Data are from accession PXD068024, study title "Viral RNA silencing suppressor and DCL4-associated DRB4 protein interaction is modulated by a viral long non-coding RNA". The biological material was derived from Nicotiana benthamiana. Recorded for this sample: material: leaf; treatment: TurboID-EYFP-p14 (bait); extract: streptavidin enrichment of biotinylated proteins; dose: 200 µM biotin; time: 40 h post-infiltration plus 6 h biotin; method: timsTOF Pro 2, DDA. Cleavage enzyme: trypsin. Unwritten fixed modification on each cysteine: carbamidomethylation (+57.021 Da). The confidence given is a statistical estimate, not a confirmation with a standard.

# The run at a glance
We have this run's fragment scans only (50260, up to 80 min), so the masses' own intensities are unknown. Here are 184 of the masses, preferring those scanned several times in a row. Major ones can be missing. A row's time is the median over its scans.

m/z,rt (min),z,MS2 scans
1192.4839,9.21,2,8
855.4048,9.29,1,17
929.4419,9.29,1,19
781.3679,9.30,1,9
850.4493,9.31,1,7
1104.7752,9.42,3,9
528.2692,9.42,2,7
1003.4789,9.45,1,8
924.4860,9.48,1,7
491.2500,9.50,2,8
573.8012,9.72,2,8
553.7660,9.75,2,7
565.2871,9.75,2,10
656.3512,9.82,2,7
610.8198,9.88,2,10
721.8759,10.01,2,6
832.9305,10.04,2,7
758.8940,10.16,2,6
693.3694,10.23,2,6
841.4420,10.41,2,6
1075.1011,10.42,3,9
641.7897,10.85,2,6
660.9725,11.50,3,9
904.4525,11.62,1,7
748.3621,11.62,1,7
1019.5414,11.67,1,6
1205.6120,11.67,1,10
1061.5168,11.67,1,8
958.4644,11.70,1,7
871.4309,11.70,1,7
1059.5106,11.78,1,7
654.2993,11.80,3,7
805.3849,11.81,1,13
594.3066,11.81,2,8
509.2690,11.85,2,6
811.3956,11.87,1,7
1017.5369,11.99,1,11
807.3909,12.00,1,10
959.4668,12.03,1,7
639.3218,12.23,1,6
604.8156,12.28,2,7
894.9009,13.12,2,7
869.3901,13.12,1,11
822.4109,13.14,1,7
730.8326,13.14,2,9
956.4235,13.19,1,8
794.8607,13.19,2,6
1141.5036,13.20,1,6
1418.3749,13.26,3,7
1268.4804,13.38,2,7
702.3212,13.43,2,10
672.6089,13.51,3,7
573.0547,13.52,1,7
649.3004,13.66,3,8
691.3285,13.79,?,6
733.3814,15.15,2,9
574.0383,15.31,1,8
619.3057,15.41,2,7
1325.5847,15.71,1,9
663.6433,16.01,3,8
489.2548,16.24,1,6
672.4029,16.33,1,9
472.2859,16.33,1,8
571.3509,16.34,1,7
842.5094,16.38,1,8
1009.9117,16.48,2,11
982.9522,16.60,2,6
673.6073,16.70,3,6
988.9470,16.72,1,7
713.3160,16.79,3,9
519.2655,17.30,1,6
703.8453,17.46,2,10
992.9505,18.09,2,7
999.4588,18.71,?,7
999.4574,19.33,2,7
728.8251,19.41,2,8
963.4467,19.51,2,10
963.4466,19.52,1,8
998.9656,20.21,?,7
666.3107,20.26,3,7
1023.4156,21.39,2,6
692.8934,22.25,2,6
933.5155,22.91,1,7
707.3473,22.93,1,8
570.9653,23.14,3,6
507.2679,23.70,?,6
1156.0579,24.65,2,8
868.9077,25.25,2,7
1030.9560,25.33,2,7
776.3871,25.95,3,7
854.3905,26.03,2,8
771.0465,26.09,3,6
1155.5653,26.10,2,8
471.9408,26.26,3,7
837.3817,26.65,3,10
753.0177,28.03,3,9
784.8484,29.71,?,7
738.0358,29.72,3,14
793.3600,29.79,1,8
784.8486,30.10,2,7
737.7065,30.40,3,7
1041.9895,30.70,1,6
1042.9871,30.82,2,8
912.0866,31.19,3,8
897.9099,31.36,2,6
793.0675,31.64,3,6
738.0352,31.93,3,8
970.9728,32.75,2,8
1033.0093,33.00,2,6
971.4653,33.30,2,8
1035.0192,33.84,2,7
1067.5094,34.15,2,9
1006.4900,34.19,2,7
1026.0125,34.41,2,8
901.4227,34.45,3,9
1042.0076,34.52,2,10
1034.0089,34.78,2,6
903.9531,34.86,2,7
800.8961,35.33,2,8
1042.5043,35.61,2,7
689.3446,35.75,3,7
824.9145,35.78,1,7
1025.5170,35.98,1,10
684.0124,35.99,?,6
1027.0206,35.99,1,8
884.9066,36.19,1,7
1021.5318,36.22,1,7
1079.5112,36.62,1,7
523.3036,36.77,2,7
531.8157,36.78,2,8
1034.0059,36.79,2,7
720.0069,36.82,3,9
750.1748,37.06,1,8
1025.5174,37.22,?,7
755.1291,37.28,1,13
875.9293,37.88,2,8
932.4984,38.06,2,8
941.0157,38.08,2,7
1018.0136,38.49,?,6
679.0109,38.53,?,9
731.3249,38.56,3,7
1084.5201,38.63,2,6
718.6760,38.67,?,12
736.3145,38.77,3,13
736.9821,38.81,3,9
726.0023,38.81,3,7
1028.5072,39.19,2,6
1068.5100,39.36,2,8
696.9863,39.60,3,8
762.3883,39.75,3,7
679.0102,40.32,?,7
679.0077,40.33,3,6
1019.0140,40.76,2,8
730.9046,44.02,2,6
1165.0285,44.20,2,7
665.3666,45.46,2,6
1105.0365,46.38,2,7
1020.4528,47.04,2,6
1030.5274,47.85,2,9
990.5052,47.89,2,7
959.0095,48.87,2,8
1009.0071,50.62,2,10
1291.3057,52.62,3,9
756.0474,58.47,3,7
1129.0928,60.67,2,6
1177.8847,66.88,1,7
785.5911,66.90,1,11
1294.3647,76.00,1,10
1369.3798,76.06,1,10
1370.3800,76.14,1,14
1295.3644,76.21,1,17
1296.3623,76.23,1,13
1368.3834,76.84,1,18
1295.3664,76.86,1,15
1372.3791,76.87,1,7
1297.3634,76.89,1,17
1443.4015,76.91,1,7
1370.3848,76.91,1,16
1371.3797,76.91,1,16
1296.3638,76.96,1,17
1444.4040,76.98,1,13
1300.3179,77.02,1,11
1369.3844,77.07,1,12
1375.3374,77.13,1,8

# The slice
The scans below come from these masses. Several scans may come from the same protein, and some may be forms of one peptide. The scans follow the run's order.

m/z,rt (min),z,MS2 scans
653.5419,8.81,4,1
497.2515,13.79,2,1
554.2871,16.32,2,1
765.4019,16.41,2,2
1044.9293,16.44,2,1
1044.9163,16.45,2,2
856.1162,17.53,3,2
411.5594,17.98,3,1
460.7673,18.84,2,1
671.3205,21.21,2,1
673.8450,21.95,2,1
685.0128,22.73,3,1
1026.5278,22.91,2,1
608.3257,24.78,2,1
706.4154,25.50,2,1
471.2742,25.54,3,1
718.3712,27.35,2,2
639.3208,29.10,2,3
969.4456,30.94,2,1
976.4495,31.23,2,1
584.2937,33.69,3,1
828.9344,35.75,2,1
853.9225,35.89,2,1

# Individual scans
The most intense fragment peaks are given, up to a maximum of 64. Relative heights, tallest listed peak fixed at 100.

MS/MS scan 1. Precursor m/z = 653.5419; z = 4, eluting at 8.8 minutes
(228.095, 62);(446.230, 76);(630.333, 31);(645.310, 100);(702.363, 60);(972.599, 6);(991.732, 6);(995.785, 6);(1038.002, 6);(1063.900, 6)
Candidates, best first: no reliable match

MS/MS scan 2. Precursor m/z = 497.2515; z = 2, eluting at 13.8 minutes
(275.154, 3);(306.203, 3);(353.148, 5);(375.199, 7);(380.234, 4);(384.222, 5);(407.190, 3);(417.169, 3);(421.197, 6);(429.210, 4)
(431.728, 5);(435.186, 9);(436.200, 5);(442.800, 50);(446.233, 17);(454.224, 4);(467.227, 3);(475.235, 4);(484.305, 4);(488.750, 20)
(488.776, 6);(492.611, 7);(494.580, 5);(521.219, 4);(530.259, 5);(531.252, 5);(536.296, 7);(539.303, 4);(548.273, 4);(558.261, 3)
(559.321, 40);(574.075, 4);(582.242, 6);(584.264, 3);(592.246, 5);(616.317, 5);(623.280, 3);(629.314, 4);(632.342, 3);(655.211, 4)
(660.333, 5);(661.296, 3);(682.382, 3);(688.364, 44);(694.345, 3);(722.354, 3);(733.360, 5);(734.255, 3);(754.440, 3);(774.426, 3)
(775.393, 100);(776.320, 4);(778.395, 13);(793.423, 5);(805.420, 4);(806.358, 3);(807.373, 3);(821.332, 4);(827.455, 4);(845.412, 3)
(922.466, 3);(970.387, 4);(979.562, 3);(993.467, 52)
Candidates, best first:
1) AFSEIAAER: almost certain, 99%
From: TOM1-like protein 2 (LOC104236042, A0A1U7XEV1, Nicotiana sylvestris)
What each peak is:
y3: 375.199
a4: 407.190
y4-NH3: 429.210
b4: 435.186
y4: 446.233
b5-H2O: 530.259
b5: 548.273
y5: 559.321
y6: 688.364
y7: 775.393
y8: 922.466

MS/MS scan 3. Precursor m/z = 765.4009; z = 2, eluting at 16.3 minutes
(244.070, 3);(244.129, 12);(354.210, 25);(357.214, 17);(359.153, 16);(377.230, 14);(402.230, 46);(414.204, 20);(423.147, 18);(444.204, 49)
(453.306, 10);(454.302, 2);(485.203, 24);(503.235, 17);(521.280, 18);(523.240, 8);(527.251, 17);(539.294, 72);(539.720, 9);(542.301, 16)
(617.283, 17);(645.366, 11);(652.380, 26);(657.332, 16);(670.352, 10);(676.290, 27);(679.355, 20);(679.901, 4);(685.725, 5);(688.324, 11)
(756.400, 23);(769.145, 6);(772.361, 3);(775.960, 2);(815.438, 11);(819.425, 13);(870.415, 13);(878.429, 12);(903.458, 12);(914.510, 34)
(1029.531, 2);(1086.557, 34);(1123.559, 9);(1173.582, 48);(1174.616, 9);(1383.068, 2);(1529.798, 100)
Candidates, best first:
1) TAAISGDVYIHPSAK: almost certain, 99%
From: Mannose-1-phosphate guanyltransferase alpha-B (LOC107773227, A0A1S3Y7B8, Nicotiana tabacum)
What each peak is:
b3: 244.129
b4: 357.214
internal SGDV: 359.153
y4: 402.230
y5-H2O: 521.280
y5: 539.294
y6: 652.380
y13-H2O^2: 670.352
y13^2: 679.355
p-H2O^2: 756.400
y7: 815.438
b9: 878.429
y8: 914.510
y9: 1029.531
y10: 1086.557
y11: 1173.582
p: 1529.798

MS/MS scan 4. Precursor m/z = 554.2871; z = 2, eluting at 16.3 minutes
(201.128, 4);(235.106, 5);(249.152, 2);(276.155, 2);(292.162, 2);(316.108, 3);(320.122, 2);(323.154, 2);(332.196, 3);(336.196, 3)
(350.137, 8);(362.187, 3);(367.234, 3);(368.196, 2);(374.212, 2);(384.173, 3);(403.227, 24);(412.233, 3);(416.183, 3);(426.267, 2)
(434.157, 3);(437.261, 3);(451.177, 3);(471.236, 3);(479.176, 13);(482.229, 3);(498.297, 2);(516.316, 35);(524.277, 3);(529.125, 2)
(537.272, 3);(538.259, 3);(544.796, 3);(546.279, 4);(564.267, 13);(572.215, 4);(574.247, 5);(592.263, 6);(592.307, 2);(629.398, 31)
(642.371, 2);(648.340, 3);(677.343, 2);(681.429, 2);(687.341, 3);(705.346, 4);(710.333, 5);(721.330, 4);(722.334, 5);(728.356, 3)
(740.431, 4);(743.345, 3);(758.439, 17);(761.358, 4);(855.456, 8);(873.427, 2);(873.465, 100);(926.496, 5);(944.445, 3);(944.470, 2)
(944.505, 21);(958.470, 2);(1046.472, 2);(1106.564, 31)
Candidates, best first:
1) YADELIANAK: almost certain, 99%
From: Fructose-bisphosphate aldolase (LOC104236811, A0A1U7XHJ7, Nicotiana sylvestris)
What each peak is:
b2: 235.106
y3: 332.196
b3: 350.137
y4: 403.227
b4: 479.176
y5: 516.316
a5: 564.267
b5-H2O: 574.247
b5: 592.263
y6: 629.398
b6-H2O: 687.341
b6: 705.346
y7-H2O: 740.431
y7: 758.439
y8-H2O: 855.456
y8: 873.465
y9-H2O: 926.496
b9-NH3: 944.445
y9: 944.505

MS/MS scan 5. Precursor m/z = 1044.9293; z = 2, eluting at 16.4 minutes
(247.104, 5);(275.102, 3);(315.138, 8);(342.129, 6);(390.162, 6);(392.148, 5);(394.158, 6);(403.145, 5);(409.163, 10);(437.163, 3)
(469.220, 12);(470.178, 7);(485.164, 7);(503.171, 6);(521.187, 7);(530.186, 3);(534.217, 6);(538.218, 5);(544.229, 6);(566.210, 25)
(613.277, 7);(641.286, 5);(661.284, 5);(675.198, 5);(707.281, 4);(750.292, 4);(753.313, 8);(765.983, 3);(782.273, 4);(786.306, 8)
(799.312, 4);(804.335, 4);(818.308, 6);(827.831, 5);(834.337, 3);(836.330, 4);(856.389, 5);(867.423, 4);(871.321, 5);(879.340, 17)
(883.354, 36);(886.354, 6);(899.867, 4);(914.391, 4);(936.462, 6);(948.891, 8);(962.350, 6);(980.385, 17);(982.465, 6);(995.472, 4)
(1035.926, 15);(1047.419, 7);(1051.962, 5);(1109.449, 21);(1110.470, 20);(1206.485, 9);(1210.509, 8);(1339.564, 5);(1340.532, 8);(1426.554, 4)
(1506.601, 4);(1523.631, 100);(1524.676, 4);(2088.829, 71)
Candidates, best first:
1) SGEYEPSETPEPDSDYMR: highly likely, 90%
From: Phospholipase D (LOC104245910, A0A1U7YD86, Nicotiana sylvestris)
What each peak is:
internal EPD: 342.129
internal YEP: 390.162
b4: 437.163
y3: 469.220
b5: 566.210
y11-H2O^2: 661.284
b7: 750.292
y13-H2O^2: 753.313
y6: 786.306
b8: 879.340
y7: 883.354
y15-NH3^2: 899.867
b9: 980.385
p-H2O^2: 1035.926
y9: 1109.449
b11: 1206.485
y10: 1210.509
y11: 1339.564
y12: 1426.554
y13-NH3: 1506.601
y13: 1523.631
p: 2088.829

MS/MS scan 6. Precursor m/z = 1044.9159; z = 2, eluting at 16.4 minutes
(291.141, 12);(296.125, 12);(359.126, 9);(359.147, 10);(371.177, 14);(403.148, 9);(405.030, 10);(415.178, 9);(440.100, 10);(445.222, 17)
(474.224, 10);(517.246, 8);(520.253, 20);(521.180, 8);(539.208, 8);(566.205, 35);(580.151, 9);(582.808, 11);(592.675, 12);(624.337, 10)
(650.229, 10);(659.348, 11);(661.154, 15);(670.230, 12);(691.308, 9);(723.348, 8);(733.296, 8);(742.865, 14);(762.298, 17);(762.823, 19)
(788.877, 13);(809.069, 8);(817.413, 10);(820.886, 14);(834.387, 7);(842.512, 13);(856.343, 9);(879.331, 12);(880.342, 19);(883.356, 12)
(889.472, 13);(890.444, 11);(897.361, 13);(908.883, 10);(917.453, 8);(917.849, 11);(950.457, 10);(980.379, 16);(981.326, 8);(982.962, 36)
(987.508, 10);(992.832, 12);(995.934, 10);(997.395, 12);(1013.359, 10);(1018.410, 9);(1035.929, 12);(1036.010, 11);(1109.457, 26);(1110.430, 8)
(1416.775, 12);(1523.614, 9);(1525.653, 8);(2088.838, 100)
The same precursor as scan 5 and at about the same time. Recurring here: that scan's b5, b8, b9, y7, y9 and y13.
Candidates, best first:
1) SGEYEPSETPEPDSDYMR: about even, 60%
2) something unlisted: about even, 40%
From: Phospholipase D (LOC104245910, A0A1U7YD86, Nicotiana sylvestris), if the peptide is right
What each peak is:
b5: 566.205
b8: 879.331
y7: 883.356
b9: 980.379
y9: 1109.457
y13: 1523.614

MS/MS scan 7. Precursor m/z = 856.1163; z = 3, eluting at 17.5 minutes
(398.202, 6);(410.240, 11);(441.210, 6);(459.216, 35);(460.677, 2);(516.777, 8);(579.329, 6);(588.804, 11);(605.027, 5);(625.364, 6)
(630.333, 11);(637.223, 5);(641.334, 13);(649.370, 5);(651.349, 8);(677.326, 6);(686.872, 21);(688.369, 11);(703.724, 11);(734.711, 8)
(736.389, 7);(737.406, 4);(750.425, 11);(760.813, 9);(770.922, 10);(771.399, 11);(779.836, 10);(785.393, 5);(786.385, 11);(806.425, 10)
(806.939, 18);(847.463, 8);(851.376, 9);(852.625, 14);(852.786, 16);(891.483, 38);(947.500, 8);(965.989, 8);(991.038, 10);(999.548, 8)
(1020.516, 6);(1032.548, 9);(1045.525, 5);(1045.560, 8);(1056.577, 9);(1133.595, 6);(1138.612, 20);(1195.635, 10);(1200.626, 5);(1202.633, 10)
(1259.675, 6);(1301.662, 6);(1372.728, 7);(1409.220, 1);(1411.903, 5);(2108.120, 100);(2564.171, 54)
Candidates, best first: unidentified

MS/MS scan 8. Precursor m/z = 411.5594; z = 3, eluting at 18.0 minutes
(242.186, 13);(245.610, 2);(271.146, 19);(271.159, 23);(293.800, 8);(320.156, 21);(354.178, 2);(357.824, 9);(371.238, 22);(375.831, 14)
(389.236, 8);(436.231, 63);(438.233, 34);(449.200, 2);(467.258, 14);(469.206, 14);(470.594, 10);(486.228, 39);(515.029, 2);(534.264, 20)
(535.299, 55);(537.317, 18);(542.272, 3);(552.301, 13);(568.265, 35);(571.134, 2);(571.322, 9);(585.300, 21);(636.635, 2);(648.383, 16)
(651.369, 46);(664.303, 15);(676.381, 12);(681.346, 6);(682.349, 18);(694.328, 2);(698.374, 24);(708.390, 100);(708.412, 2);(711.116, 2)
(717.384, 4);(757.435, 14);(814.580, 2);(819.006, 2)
Candidates, best first:
1) QGGKDVLVNFR: highly likely, 90%
From: Phospholipase D (LOC104245910, A0A1U7YD86, Nicotiana sylvestris)
What each peak is:
b4-NH3: 354.178
y3: 436.231
b5-NH3: 469.206
b5: 486.228
y4: 535.299
b6: 585.300
y5: 648.383

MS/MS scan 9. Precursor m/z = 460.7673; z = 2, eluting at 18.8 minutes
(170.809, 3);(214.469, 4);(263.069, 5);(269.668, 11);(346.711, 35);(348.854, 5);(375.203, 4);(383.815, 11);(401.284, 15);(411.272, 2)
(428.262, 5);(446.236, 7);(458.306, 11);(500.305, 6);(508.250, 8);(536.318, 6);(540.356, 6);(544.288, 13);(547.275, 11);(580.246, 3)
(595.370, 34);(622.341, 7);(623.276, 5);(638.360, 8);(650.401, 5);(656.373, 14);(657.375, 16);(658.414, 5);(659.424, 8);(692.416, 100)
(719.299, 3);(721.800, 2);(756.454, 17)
Candidates, best first:
1) DLPGHLLR: less likely, 35%
2) something unlisted: more likely than not, 65%
From: Phospholipase D (LOC104245910, A0A1U7YD86, Nicotiana sylvestris), if the peptide is right
What each peak is:
y6^2: 346.711
y3: 401.284
y5: 595.370
y6: 692.416

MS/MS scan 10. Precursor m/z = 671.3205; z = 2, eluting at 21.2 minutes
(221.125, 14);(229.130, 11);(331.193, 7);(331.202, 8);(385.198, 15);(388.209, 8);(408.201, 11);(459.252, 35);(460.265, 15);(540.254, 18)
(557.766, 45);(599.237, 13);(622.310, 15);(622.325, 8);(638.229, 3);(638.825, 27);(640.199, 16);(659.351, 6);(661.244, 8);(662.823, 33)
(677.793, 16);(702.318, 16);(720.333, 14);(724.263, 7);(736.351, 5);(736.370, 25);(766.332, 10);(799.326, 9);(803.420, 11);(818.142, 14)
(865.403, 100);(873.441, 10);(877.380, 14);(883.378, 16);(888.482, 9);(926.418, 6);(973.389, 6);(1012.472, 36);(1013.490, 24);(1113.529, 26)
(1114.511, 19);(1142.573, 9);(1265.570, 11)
Candidates, best first:
1) DITFENYAGPSK: almost certain, 99%
From: Pectinesterase (LOC104215548, A0A1U7VP58, Nicotiana sylvestris)
What each peak is:
y3: 331.202
y5: 459.252
y6: 622.325
p-NH3^2: 662.823
b6-H2O: 702.318
b6: 720.333
y7: 736.370
y8: 865.403
b7: 883.378
y9: 1012.472
y10: 1113.529

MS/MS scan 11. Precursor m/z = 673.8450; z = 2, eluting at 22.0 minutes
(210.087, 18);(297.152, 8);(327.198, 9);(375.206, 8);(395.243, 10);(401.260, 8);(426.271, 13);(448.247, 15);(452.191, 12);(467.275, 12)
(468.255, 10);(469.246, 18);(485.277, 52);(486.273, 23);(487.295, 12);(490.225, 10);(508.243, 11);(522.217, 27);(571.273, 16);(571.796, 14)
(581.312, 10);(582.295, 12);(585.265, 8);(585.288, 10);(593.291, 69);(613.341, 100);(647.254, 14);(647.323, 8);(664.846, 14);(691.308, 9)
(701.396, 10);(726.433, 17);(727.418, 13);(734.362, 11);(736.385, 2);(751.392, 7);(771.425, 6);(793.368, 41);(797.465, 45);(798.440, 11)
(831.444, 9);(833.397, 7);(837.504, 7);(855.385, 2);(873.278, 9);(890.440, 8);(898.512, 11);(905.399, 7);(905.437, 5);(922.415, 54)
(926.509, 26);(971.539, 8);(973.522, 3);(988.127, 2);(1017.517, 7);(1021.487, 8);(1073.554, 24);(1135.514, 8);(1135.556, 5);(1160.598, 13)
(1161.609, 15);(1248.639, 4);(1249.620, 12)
Candidates, best first:
1) VSSFEALQPVNR: highly likely, 90%
From: Mannose-1-phosphate guanyltransferase alpha-B (LOC107773227, A0A1S3Y7B8, Nicotiana tabacum)
What each peak is:
y4-NH3: 468.255
y4: 485.277
y10-H2O^2: 571.796
y5: 613.341
p-H2O^2: 664.846
y6: 726.433
b7: 734.362
y7: 797.465
y8: 926.509
y9: 1073.554
y10: 1160.598
y10 M+1: 1161.609

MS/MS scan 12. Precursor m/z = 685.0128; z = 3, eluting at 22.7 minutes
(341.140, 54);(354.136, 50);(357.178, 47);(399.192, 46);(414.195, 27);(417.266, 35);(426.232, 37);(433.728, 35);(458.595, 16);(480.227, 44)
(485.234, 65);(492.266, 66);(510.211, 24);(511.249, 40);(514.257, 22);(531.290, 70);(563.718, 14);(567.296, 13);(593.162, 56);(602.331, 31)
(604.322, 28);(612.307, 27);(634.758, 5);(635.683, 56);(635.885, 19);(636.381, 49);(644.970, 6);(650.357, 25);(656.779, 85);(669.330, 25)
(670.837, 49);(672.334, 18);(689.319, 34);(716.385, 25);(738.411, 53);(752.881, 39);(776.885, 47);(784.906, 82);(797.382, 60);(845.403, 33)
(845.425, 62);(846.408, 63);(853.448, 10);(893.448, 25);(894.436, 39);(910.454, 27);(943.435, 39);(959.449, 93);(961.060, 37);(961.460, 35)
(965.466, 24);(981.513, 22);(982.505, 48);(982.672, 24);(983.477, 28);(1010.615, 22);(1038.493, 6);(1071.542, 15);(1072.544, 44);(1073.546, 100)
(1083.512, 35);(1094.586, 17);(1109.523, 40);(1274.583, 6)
Candidates, best first:
1) IGANEPSQLAINENAN(+0.98)GLAR: more likely than not, 80%
2) something unlisted: less likely, 20%
From: Fructose-bisphosphate aldolase (LOC104236811, A0A1U7XHJ7, Nicotiana sylvestris), if the peptide is right
What each peak is:
internal INE: 357.178
internal PSQL: 426.232
y9^2: 480.227
b5: 485.234
y5-NH3: 514.257
y5: 531.290
y6: 602.331
b7: 669.330
y15^2: 784.906
b8: 797.382
y8: 845.403
b9-NH3: 893.448
b9: 910.454
y9: 959.449
y19-H2O^2: 961.460
b10: 981.513
y10: 1072.544
b11: 1094.586

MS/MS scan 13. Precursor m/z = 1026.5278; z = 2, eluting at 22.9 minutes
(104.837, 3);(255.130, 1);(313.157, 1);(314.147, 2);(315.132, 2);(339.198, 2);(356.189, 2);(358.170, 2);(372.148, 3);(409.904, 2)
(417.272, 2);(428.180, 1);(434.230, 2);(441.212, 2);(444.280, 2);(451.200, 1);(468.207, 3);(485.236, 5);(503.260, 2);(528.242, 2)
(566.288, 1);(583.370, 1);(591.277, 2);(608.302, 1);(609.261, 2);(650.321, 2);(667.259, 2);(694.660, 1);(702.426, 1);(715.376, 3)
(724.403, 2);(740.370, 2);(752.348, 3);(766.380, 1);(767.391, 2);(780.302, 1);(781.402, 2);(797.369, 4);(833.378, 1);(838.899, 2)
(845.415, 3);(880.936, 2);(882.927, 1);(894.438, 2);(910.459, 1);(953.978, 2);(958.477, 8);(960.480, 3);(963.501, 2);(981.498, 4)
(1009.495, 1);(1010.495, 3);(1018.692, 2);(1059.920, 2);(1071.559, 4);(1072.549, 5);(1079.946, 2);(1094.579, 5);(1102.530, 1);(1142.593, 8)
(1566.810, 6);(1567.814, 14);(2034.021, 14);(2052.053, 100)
Candidates, best first:
1) IGANEPSQLAINENANGLAR: highly likely, 90%
From: Fructose-bisphosphate aldolase (LOC104236811, A0A1U7XHJ7, Nicotiana sylvestris)
What each peak is:
b4: 356.189
internal GANE: 372.148
b5-NH3: 468.207
b5: 485.236
y7: 715.376
b8: 797.369
b9: 910.459
y9: 958.477
b10-H2O: 963.501
b10: 981.498
y10: 1071.559
b11: 1094.579
y11: 1142.593
y15: 1567.814
p: 2052.053

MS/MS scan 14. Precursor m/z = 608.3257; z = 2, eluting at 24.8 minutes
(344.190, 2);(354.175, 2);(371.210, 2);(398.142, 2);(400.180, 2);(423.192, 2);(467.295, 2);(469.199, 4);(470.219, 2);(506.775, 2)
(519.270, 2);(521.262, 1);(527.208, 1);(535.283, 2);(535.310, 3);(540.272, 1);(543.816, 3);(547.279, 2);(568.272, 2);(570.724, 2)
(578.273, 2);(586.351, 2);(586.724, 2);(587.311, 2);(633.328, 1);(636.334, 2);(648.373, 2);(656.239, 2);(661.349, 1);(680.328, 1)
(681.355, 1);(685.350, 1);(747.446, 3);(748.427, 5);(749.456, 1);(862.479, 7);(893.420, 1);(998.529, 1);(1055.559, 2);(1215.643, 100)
Compared with scan 8, the neutral mass is about 17.02 Da lighter. Recurring here: scan 8's y5. Shifted by that mass: scan 8's b5 to 469.199, b6 to 568.272.
Candidates, best first:
1) (-17.03)-QGGKDVLVNFR: highly likely, 90%
From: Phospholipase D (LOC104245910, A0A1U7YD86, Nicotiana sylvestris)
What each peak is:
b4: 354.175
b5: 469.199
b10^2: 521.262
a6: 540.272
y10-H2O^2: 543.816
b6: 568.272
y5: 648.373
b7: 681.355
y6: 747.446
y7: 862.479
p: 1215.643

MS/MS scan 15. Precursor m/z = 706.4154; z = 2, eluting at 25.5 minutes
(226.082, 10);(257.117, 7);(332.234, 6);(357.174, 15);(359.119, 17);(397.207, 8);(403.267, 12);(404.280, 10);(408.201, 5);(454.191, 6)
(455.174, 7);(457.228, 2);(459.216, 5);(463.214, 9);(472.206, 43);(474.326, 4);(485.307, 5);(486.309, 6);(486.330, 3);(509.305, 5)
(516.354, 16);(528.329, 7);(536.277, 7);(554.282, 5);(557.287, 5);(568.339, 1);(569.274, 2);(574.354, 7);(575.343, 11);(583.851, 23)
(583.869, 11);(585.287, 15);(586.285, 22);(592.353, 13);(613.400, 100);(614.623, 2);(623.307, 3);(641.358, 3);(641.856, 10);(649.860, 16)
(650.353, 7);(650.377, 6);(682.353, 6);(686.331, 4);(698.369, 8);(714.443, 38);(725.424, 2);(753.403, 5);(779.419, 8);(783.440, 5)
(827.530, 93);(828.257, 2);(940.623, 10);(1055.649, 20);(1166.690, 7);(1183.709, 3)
Candidates, best first:
1) LDQDILTPLAGKK: almost certain, 99%
From: Mannose-1-phosphate guanyltransferase alpha-B (LOC107773227, A0A1S3Y7B8, Nicotiana tabacum)
What each peak is:
y3: 332.234
b3: 357.174
internal DQD: 359.119
y4: 403.267
b4-H2O: 454.191
b4-NH3: 455.174
b4: 472.206
y5: 516.354
y10^2: 528.329
y11-NH3^2: 583.851
b5: 585.287
y11^2: 592.353
y6: 613.400
y12-NH3^2: 641.358
y12^2: 649.860
b6: 698.369
y7: 714.443
y8: 827.530
y9: 940.623
y10: 1055.649
y11-NH3: 1166.690
y11: 1183.709

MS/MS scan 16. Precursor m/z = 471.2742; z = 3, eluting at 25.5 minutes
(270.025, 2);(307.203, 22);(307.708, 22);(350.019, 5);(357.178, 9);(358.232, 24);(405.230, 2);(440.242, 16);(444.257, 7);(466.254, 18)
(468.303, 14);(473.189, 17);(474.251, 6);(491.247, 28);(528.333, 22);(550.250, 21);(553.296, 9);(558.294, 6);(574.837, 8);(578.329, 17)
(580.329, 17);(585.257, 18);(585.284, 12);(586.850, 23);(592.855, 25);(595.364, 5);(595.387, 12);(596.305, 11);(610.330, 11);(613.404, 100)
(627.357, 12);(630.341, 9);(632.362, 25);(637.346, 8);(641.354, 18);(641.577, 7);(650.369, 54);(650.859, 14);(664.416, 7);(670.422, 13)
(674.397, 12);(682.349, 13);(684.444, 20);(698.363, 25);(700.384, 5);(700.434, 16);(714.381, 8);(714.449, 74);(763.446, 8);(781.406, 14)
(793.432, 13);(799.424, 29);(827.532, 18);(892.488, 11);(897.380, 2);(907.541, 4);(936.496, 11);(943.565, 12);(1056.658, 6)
The same neutral mass as scan 15, at another charge and at about the same time. Recurring here: scan 15's b3, b5, b6, y6, y7, y8 and y10^2.
Candidates, best first:
1) LDQDILTPLAGKK: highly likely, 90%
From: Mannose-1-phosphate guanyltransferase alpha-B (LOC107773227, A0A1S3Y7B8, Nicotiana tabacum)
What each peak is:
y6^2: 307.203
b3: 357.178
y10^2: 528.333
b5: 585.284
y6: 613.404
y12-NH3^2: 641.354
b6: 698.363
y7: 714.449
b7-H2O: 781.406
b7: 799.424
y8: 827.532

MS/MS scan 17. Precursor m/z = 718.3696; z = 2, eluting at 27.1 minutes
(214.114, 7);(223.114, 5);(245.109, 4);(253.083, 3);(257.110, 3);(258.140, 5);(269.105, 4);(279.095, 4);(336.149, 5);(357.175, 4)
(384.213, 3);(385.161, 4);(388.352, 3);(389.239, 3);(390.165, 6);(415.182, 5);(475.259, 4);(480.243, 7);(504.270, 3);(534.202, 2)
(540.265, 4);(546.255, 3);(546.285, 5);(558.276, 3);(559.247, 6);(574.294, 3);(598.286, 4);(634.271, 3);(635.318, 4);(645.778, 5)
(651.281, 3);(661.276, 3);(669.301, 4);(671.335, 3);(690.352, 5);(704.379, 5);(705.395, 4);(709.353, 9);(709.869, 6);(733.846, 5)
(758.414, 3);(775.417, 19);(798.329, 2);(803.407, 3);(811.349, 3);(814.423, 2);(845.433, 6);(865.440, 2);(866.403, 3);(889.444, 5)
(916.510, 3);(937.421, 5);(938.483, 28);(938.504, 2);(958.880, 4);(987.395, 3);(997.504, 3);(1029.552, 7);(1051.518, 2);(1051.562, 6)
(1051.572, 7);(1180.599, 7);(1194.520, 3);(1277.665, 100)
Candidates, best first:
1) GTPEIYATVDLEK: almost certain, 99%
From: Phospholipase D (LOC104245910, A0A1U7YD86, Nicotiana sylvestris)
What each peak is:
y2-H2O: 258.140
y3: 389.239
b5-H2O: 480.243
y4: 504.270
y6: 704.379
p-H2O^2: 709.353
y7: 775.417
y8: 938.483
y9: 1051.562
y10: 1180.599
y11: 1277.665

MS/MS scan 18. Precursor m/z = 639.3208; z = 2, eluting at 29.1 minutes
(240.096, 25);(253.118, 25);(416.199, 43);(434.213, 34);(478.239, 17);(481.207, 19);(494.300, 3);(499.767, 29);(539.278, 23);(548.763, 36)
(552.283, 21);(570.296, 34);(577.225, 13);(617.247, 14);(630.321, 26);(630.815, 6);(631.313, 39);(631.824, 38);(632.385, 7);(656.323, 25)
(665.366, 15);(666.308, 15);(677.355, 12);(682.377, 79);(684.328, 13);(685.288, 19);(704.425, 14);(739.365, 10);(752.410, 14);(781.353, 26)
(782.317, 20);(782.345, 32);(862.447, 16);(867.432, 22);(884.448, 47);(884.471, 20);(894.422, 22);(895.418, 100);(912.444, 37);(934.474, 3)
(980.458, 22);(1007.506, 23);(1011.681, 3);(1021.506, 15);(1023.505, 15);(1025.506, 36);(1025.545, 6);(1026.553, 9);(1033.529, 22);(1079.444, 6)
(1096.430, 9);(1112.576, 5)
Candidates, best first:
1) QQSPKDDLISF: almost certain, 99%
From: TOM1-like protein 2 (LOC104236042, A0A1U7XEV1, Nicotiana sylvestris)
What each peak is:
b2-NH3: 240.096
y2: 253.118
b5-NH3: 552.283
p-H2O^2: 630.321
p-NH3^2: 630.815
b6-H2O: 666.308
internal PKDDLI: 682.377
b6: 684.328
b7-H2O: 781.353
b7-NH3: 782.345
a8: 884.448
b8-H2O: 894.422
b8-NH3: 895.418
b8: 912.444
y8: 934.474
b9-H2O: 1007.506
y9: 1021.506
b9: 1025.545
b10: 1112.576

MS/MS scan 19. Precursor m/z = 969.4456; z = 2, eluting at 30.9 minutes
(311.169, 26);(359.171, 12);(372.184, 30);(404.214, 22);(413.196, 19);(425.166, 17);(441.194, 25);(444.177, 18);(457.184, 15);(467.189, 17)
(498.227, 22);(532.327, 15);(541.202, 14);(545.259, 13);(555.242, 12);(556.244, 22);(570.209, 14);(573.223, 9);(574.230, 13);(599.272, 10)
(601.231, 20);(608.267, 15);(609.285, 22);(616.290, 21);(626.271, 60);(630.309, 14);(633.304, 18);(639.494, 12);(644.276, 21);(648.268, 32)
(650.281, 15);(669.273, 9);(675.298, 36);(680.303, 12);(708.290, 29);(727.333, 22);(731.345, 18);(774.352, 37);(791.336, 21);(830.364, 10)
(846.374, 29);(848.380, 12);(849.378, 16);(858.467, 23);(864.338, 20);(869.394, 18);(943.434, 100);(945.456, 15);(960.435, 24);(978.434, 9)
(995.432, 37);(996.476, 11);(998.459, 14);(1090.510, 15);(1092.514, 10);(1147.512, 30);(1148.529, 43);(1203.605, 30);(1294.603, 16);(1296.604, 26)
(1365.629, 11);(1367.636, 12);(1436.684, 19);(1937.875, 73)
Candidates, best first:
1) SIDEGAAFGFPDTPEDAAK: almost certain, 99%
From: Phospholipase D (LOC104245910, A0A1U7YD86, Nicotiana sylvestris)
What each peak is:
y4: 404.214
b6-H2O: 555.242
a7: 616.290
b7-H2O: 626.271
y6: 630.309
b7: 644.276
y7: 731.345
b9-H2O: 830.364
y8: 846.374
b9: 848.380
y17^2: 869.394
y9: 943.434
p-H2O^2: 960.435
b10: 995.432
y10: 1090.510
b11: 1092.514
y11: 1147.512
y12: 1294.603
y13: 1365.629
y14: 1436.684
p: 1937.875

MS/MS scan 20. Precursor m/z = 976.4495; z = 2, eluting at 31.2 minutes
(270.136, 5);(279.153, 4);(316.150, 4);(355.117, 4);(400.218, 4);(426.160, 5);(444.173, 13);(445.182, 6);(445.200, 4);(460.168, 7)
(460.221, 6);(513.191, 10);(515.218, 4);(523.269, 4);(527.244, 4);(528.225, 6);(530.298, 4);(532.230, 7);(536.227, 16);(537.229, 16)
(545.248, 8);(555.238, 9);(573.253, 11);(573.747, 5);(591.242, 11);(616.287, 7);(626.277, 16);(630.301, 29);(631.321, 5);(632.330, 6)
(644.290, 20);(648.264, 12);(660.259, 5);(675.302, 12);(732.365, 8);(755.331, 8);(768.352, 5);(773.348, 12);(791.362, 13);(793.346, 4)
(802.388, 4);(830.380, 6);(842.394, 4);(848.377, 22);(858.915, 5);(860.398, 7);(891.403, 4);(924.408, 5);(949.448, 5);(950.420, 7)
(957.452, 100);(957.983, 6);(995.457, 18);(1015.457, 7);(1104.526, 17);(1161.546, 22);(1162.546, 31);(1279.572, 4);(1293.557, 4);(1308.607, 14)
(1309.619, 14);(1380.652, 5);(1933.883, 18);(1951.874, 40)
Candidates, best first:
1) SIDEGAAFGFPETPEDAAK: almost certain, 99%
From: a variant or close relative of Phospholipase D (LOC104245910, A0A1U7YD86, Nicotiana sylvestris)
What each peak is:
b3: 316.150
b4: 445.200
b6-H2O: 555.238
b6: 573.253
b7-H2O: 626.277
y6: 630.301
b7: 644.290
b8-H2O: 773.348
b8: 791.362
b9-H2O: 830.380
y8-H2O: 842.394
b9: 848.377
y8: 860.398
y18-NH3^2: 924.408
y9: 957.452
b10: 995.457
y10: 1104.526
y11: 1161.546
y11 M+1: 1162.546
y12: 1308.607
y12 M+1: 1309.619

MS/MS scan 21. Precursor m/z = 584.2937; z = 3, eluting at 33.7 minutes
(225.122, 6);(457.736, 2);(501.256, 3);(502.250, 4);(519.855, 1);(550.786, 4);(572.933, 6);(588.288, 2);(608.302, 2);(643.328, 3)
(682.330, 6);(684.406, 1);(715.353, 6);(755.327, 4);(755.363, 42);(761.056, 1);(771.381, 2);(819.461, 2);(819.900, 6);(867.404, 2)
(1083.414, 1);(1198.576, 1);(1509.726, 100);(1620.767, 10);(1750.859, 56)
Candidates, best first:
1) LQFFDVSRDPNWAR: highly likely, 90%
From: Phospholipase D (LOC104245910, A0A1U7YD86, Nicotiana sylvestris)
What each peak is:
b2-NH3: 225.122
y7^2: 457.736
y8^2: 501.256
y9^2: 550.786
y10^2: 608.302
y5: 643.328
y12^2: 755.363
y10-NH3: 1198.576
y12: 1509.726
y13-NH3: 1620.767

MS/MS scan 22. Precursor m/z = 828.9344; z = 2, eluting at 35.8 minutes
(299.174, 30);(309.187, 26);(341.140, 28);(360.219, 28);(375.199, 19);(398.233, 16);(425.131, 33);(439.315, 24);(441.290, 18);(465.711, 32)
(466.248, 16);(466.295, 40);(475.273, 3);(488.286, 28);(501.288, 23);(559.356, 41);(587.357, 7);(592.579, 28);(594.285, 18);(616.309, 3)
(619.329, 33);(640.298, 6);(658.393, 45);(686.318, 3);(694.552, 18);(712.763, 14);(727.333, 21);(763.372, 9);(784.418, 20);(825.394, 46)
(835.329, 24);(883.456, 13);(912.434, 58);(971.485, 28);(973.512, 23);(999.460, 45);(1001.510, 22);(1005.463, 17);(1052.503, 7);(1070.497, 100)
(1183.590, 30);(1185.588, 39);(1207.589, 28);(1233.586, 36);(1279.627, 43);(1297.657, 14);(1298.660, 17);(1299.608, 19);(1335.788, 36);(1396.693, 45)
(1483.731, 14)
Candidates, best first:
1) IFVGGLASSVTESDFK: highly likely, 90%
From: Heterogeneous nuclear ribonucleoprotein 1-like (LOC104225419, A0A1U7WML3, Nicotiana sylvestris)
What each peak is:
internal GGLA: 299.174
a6: 559.356
b6: 587.357
b7: 658.393
y15-H2O^2: 763.372
y7: 825.394
y8: 912.434
y9: 999.460
y10-H2O: 1052.503
y10: 1070.497
y11: 1183.590
y13-H2O: 1279.627
y14: 1396.693

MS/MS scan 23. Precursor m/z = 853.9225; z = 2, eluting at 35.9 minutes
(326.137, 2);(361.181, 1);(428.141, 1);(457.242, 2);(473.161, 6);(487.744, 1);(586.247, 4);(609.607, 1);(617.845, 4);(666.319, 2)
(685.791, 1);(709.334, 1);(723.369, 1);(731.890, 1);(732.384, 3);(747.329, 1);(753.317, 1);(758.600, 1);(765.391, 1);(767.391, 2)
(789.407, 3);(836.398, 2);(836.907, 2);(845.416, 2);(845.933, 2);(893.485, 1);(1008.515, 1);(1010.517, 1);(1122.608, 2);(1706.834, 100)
Candidates, best first:
1) (+42.01)-SDNNLLDKVSAFGER: almost certain, 99%
From: TOM1-like protein 2 (LOC104236042, A0A1U7XEV1, Nicotiana sylvestris)
What each peak is:
y3: 361.181
b4: 473.161
b5: 586.247
y11^2: 617.845
y6: 666.319
y13-NH3^2: 723.369
y13^2: 731.890
y7: 765.391
y14^2: 789.407
p-NH3^2: 845.416
y8: 893.485
y9: 1008.515
p: 1706.834

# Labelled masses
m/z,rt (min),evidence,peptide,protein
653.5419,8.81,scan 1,unassigned,-
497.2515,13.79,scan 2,AFSEIAAER,TOM1-like protein 2 (A0A1U7XEV1)
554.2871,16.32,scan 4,YADELIANAK,Fructose-bisphosphate aldolase (A0A1U7XHJ7)
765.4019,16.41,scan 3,TAAISGDVYIHPSAK,Mannose-1-phosphate guanyltransferase alpha-B (A0A1S3Y7B8)
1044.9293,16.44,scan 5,SGEYEPSETPEPDSDYMR,Phospholipase D (A0A1U7YD86)
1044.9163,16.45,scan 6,SGEYEPSETPEPDSDYMR (uncertain),"Phospholipase D (A0A1U7YD86), if the peptide is right"
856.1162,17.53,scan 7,unassigned,-
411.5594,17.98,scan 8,QGGKDVLVNFR,Phospholipase D (A0A1U7YD86)
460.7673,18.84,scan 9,DLPGHLLR (only a guess),"Phospholipase D (A0A1U7YD86), if the peptide is right"
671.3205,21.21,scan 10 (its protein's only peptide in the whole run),DITFENYAGPSK,Pectinesterase (A0A1U7VP58) (rests on one peptide)
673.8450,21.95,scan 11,VSSFEALQPVNR,Mannose-1-phosphate guanyltransferase alpha-B (A0A1S3Y7B8)
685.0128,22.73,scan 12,IGANEPSQLAINENAN(+0.98)GLAR (uncertain),"Fructose-bisphosphate aldolase (A0A1U7XHJ7), if the peptide is right"
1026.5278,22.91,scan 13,IGANEPSQLAINENANGLAR,Fructose-bisphosphate aldolase (A0A1U7XHJ7)
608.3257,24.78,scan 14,(-17.03)-QGGKDVLVNFR,Phospholipase D (A0A1U7YD86)
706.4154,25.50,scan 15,LDQDILTPLAGKK,Mannose-1-phosphate guanyltransferase alpha-B (A0A1S3Y7B8)
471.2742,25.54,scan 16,LDQDILTPLAGKK,Mannose-1-phosphate guanyltransferase alpha-B (A0A1S3Y7B8)
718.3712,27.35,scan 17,GTPEIYATVDLEK,Phospholipase D (A0A1U7YD86)
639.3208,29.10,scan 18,QQSPKDDLISF,TOM1-like protein 2 (A0A1U7XEV1)
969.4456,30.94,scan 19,SIDEGAAFGFPDTPEDAAK,Phospholipase D (A0A1U7YD86)
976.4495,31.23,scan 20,SIDEGAAFGFPETPEDAAK,a variant or close relative of Phospholipase D (A0A1U7YD86)
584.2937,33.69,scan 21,LQFFDVSRDPNWAR,Phospholipase D (A0A1U7YD86)
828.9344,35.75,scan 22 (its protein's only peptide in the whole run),IFVGGLASSVTESDFK,Heterogeneous nuclear ribonucleoprotein 1-like (A0A1U7WML3) (rests on one peptide)
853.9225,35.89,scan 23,(+42.01)-SDNNLLDKVSAFGER,TOM1-like protein 2 (A0A1U7XEV1)

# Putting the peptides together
- Scans 2, 18 and 23: 3 peptides of TOM1-like protein 2 (LOC104236042, A0A1U7XEV1, Nicotiana sylvestris). These scans cover residues 2-16, 119-127 and 385-395 of its 395 residues.
- Scans 3, 11, 15 and 16: 3 peptides of Mannose-1-phosphate guanyltransferase alpha-B (LOC107773227, A0A1S3Y7B8, Nicotiana tabacum). These scans cover residues 215-226, 235-247 and 294-308 of its 415 residues.
- Scans 4 and 13: 2 peptides of Fructose-bisphosphate aldolase (LOC104236811, A0A1U7XHJ7, Nicotiana sylvestris). These scans cover residues 8-17 and 149-168 of its 358 residues. Scan 12 may belong here too.
- Scans 5, 8, 14, 17, 19, 20 and 21: 6 peptides of Phospholipase D (LOC104245910, A0A1U7YD86, Nicotiana sylvestris) or of its close relatives. Scans 6 and 9 may belong here too.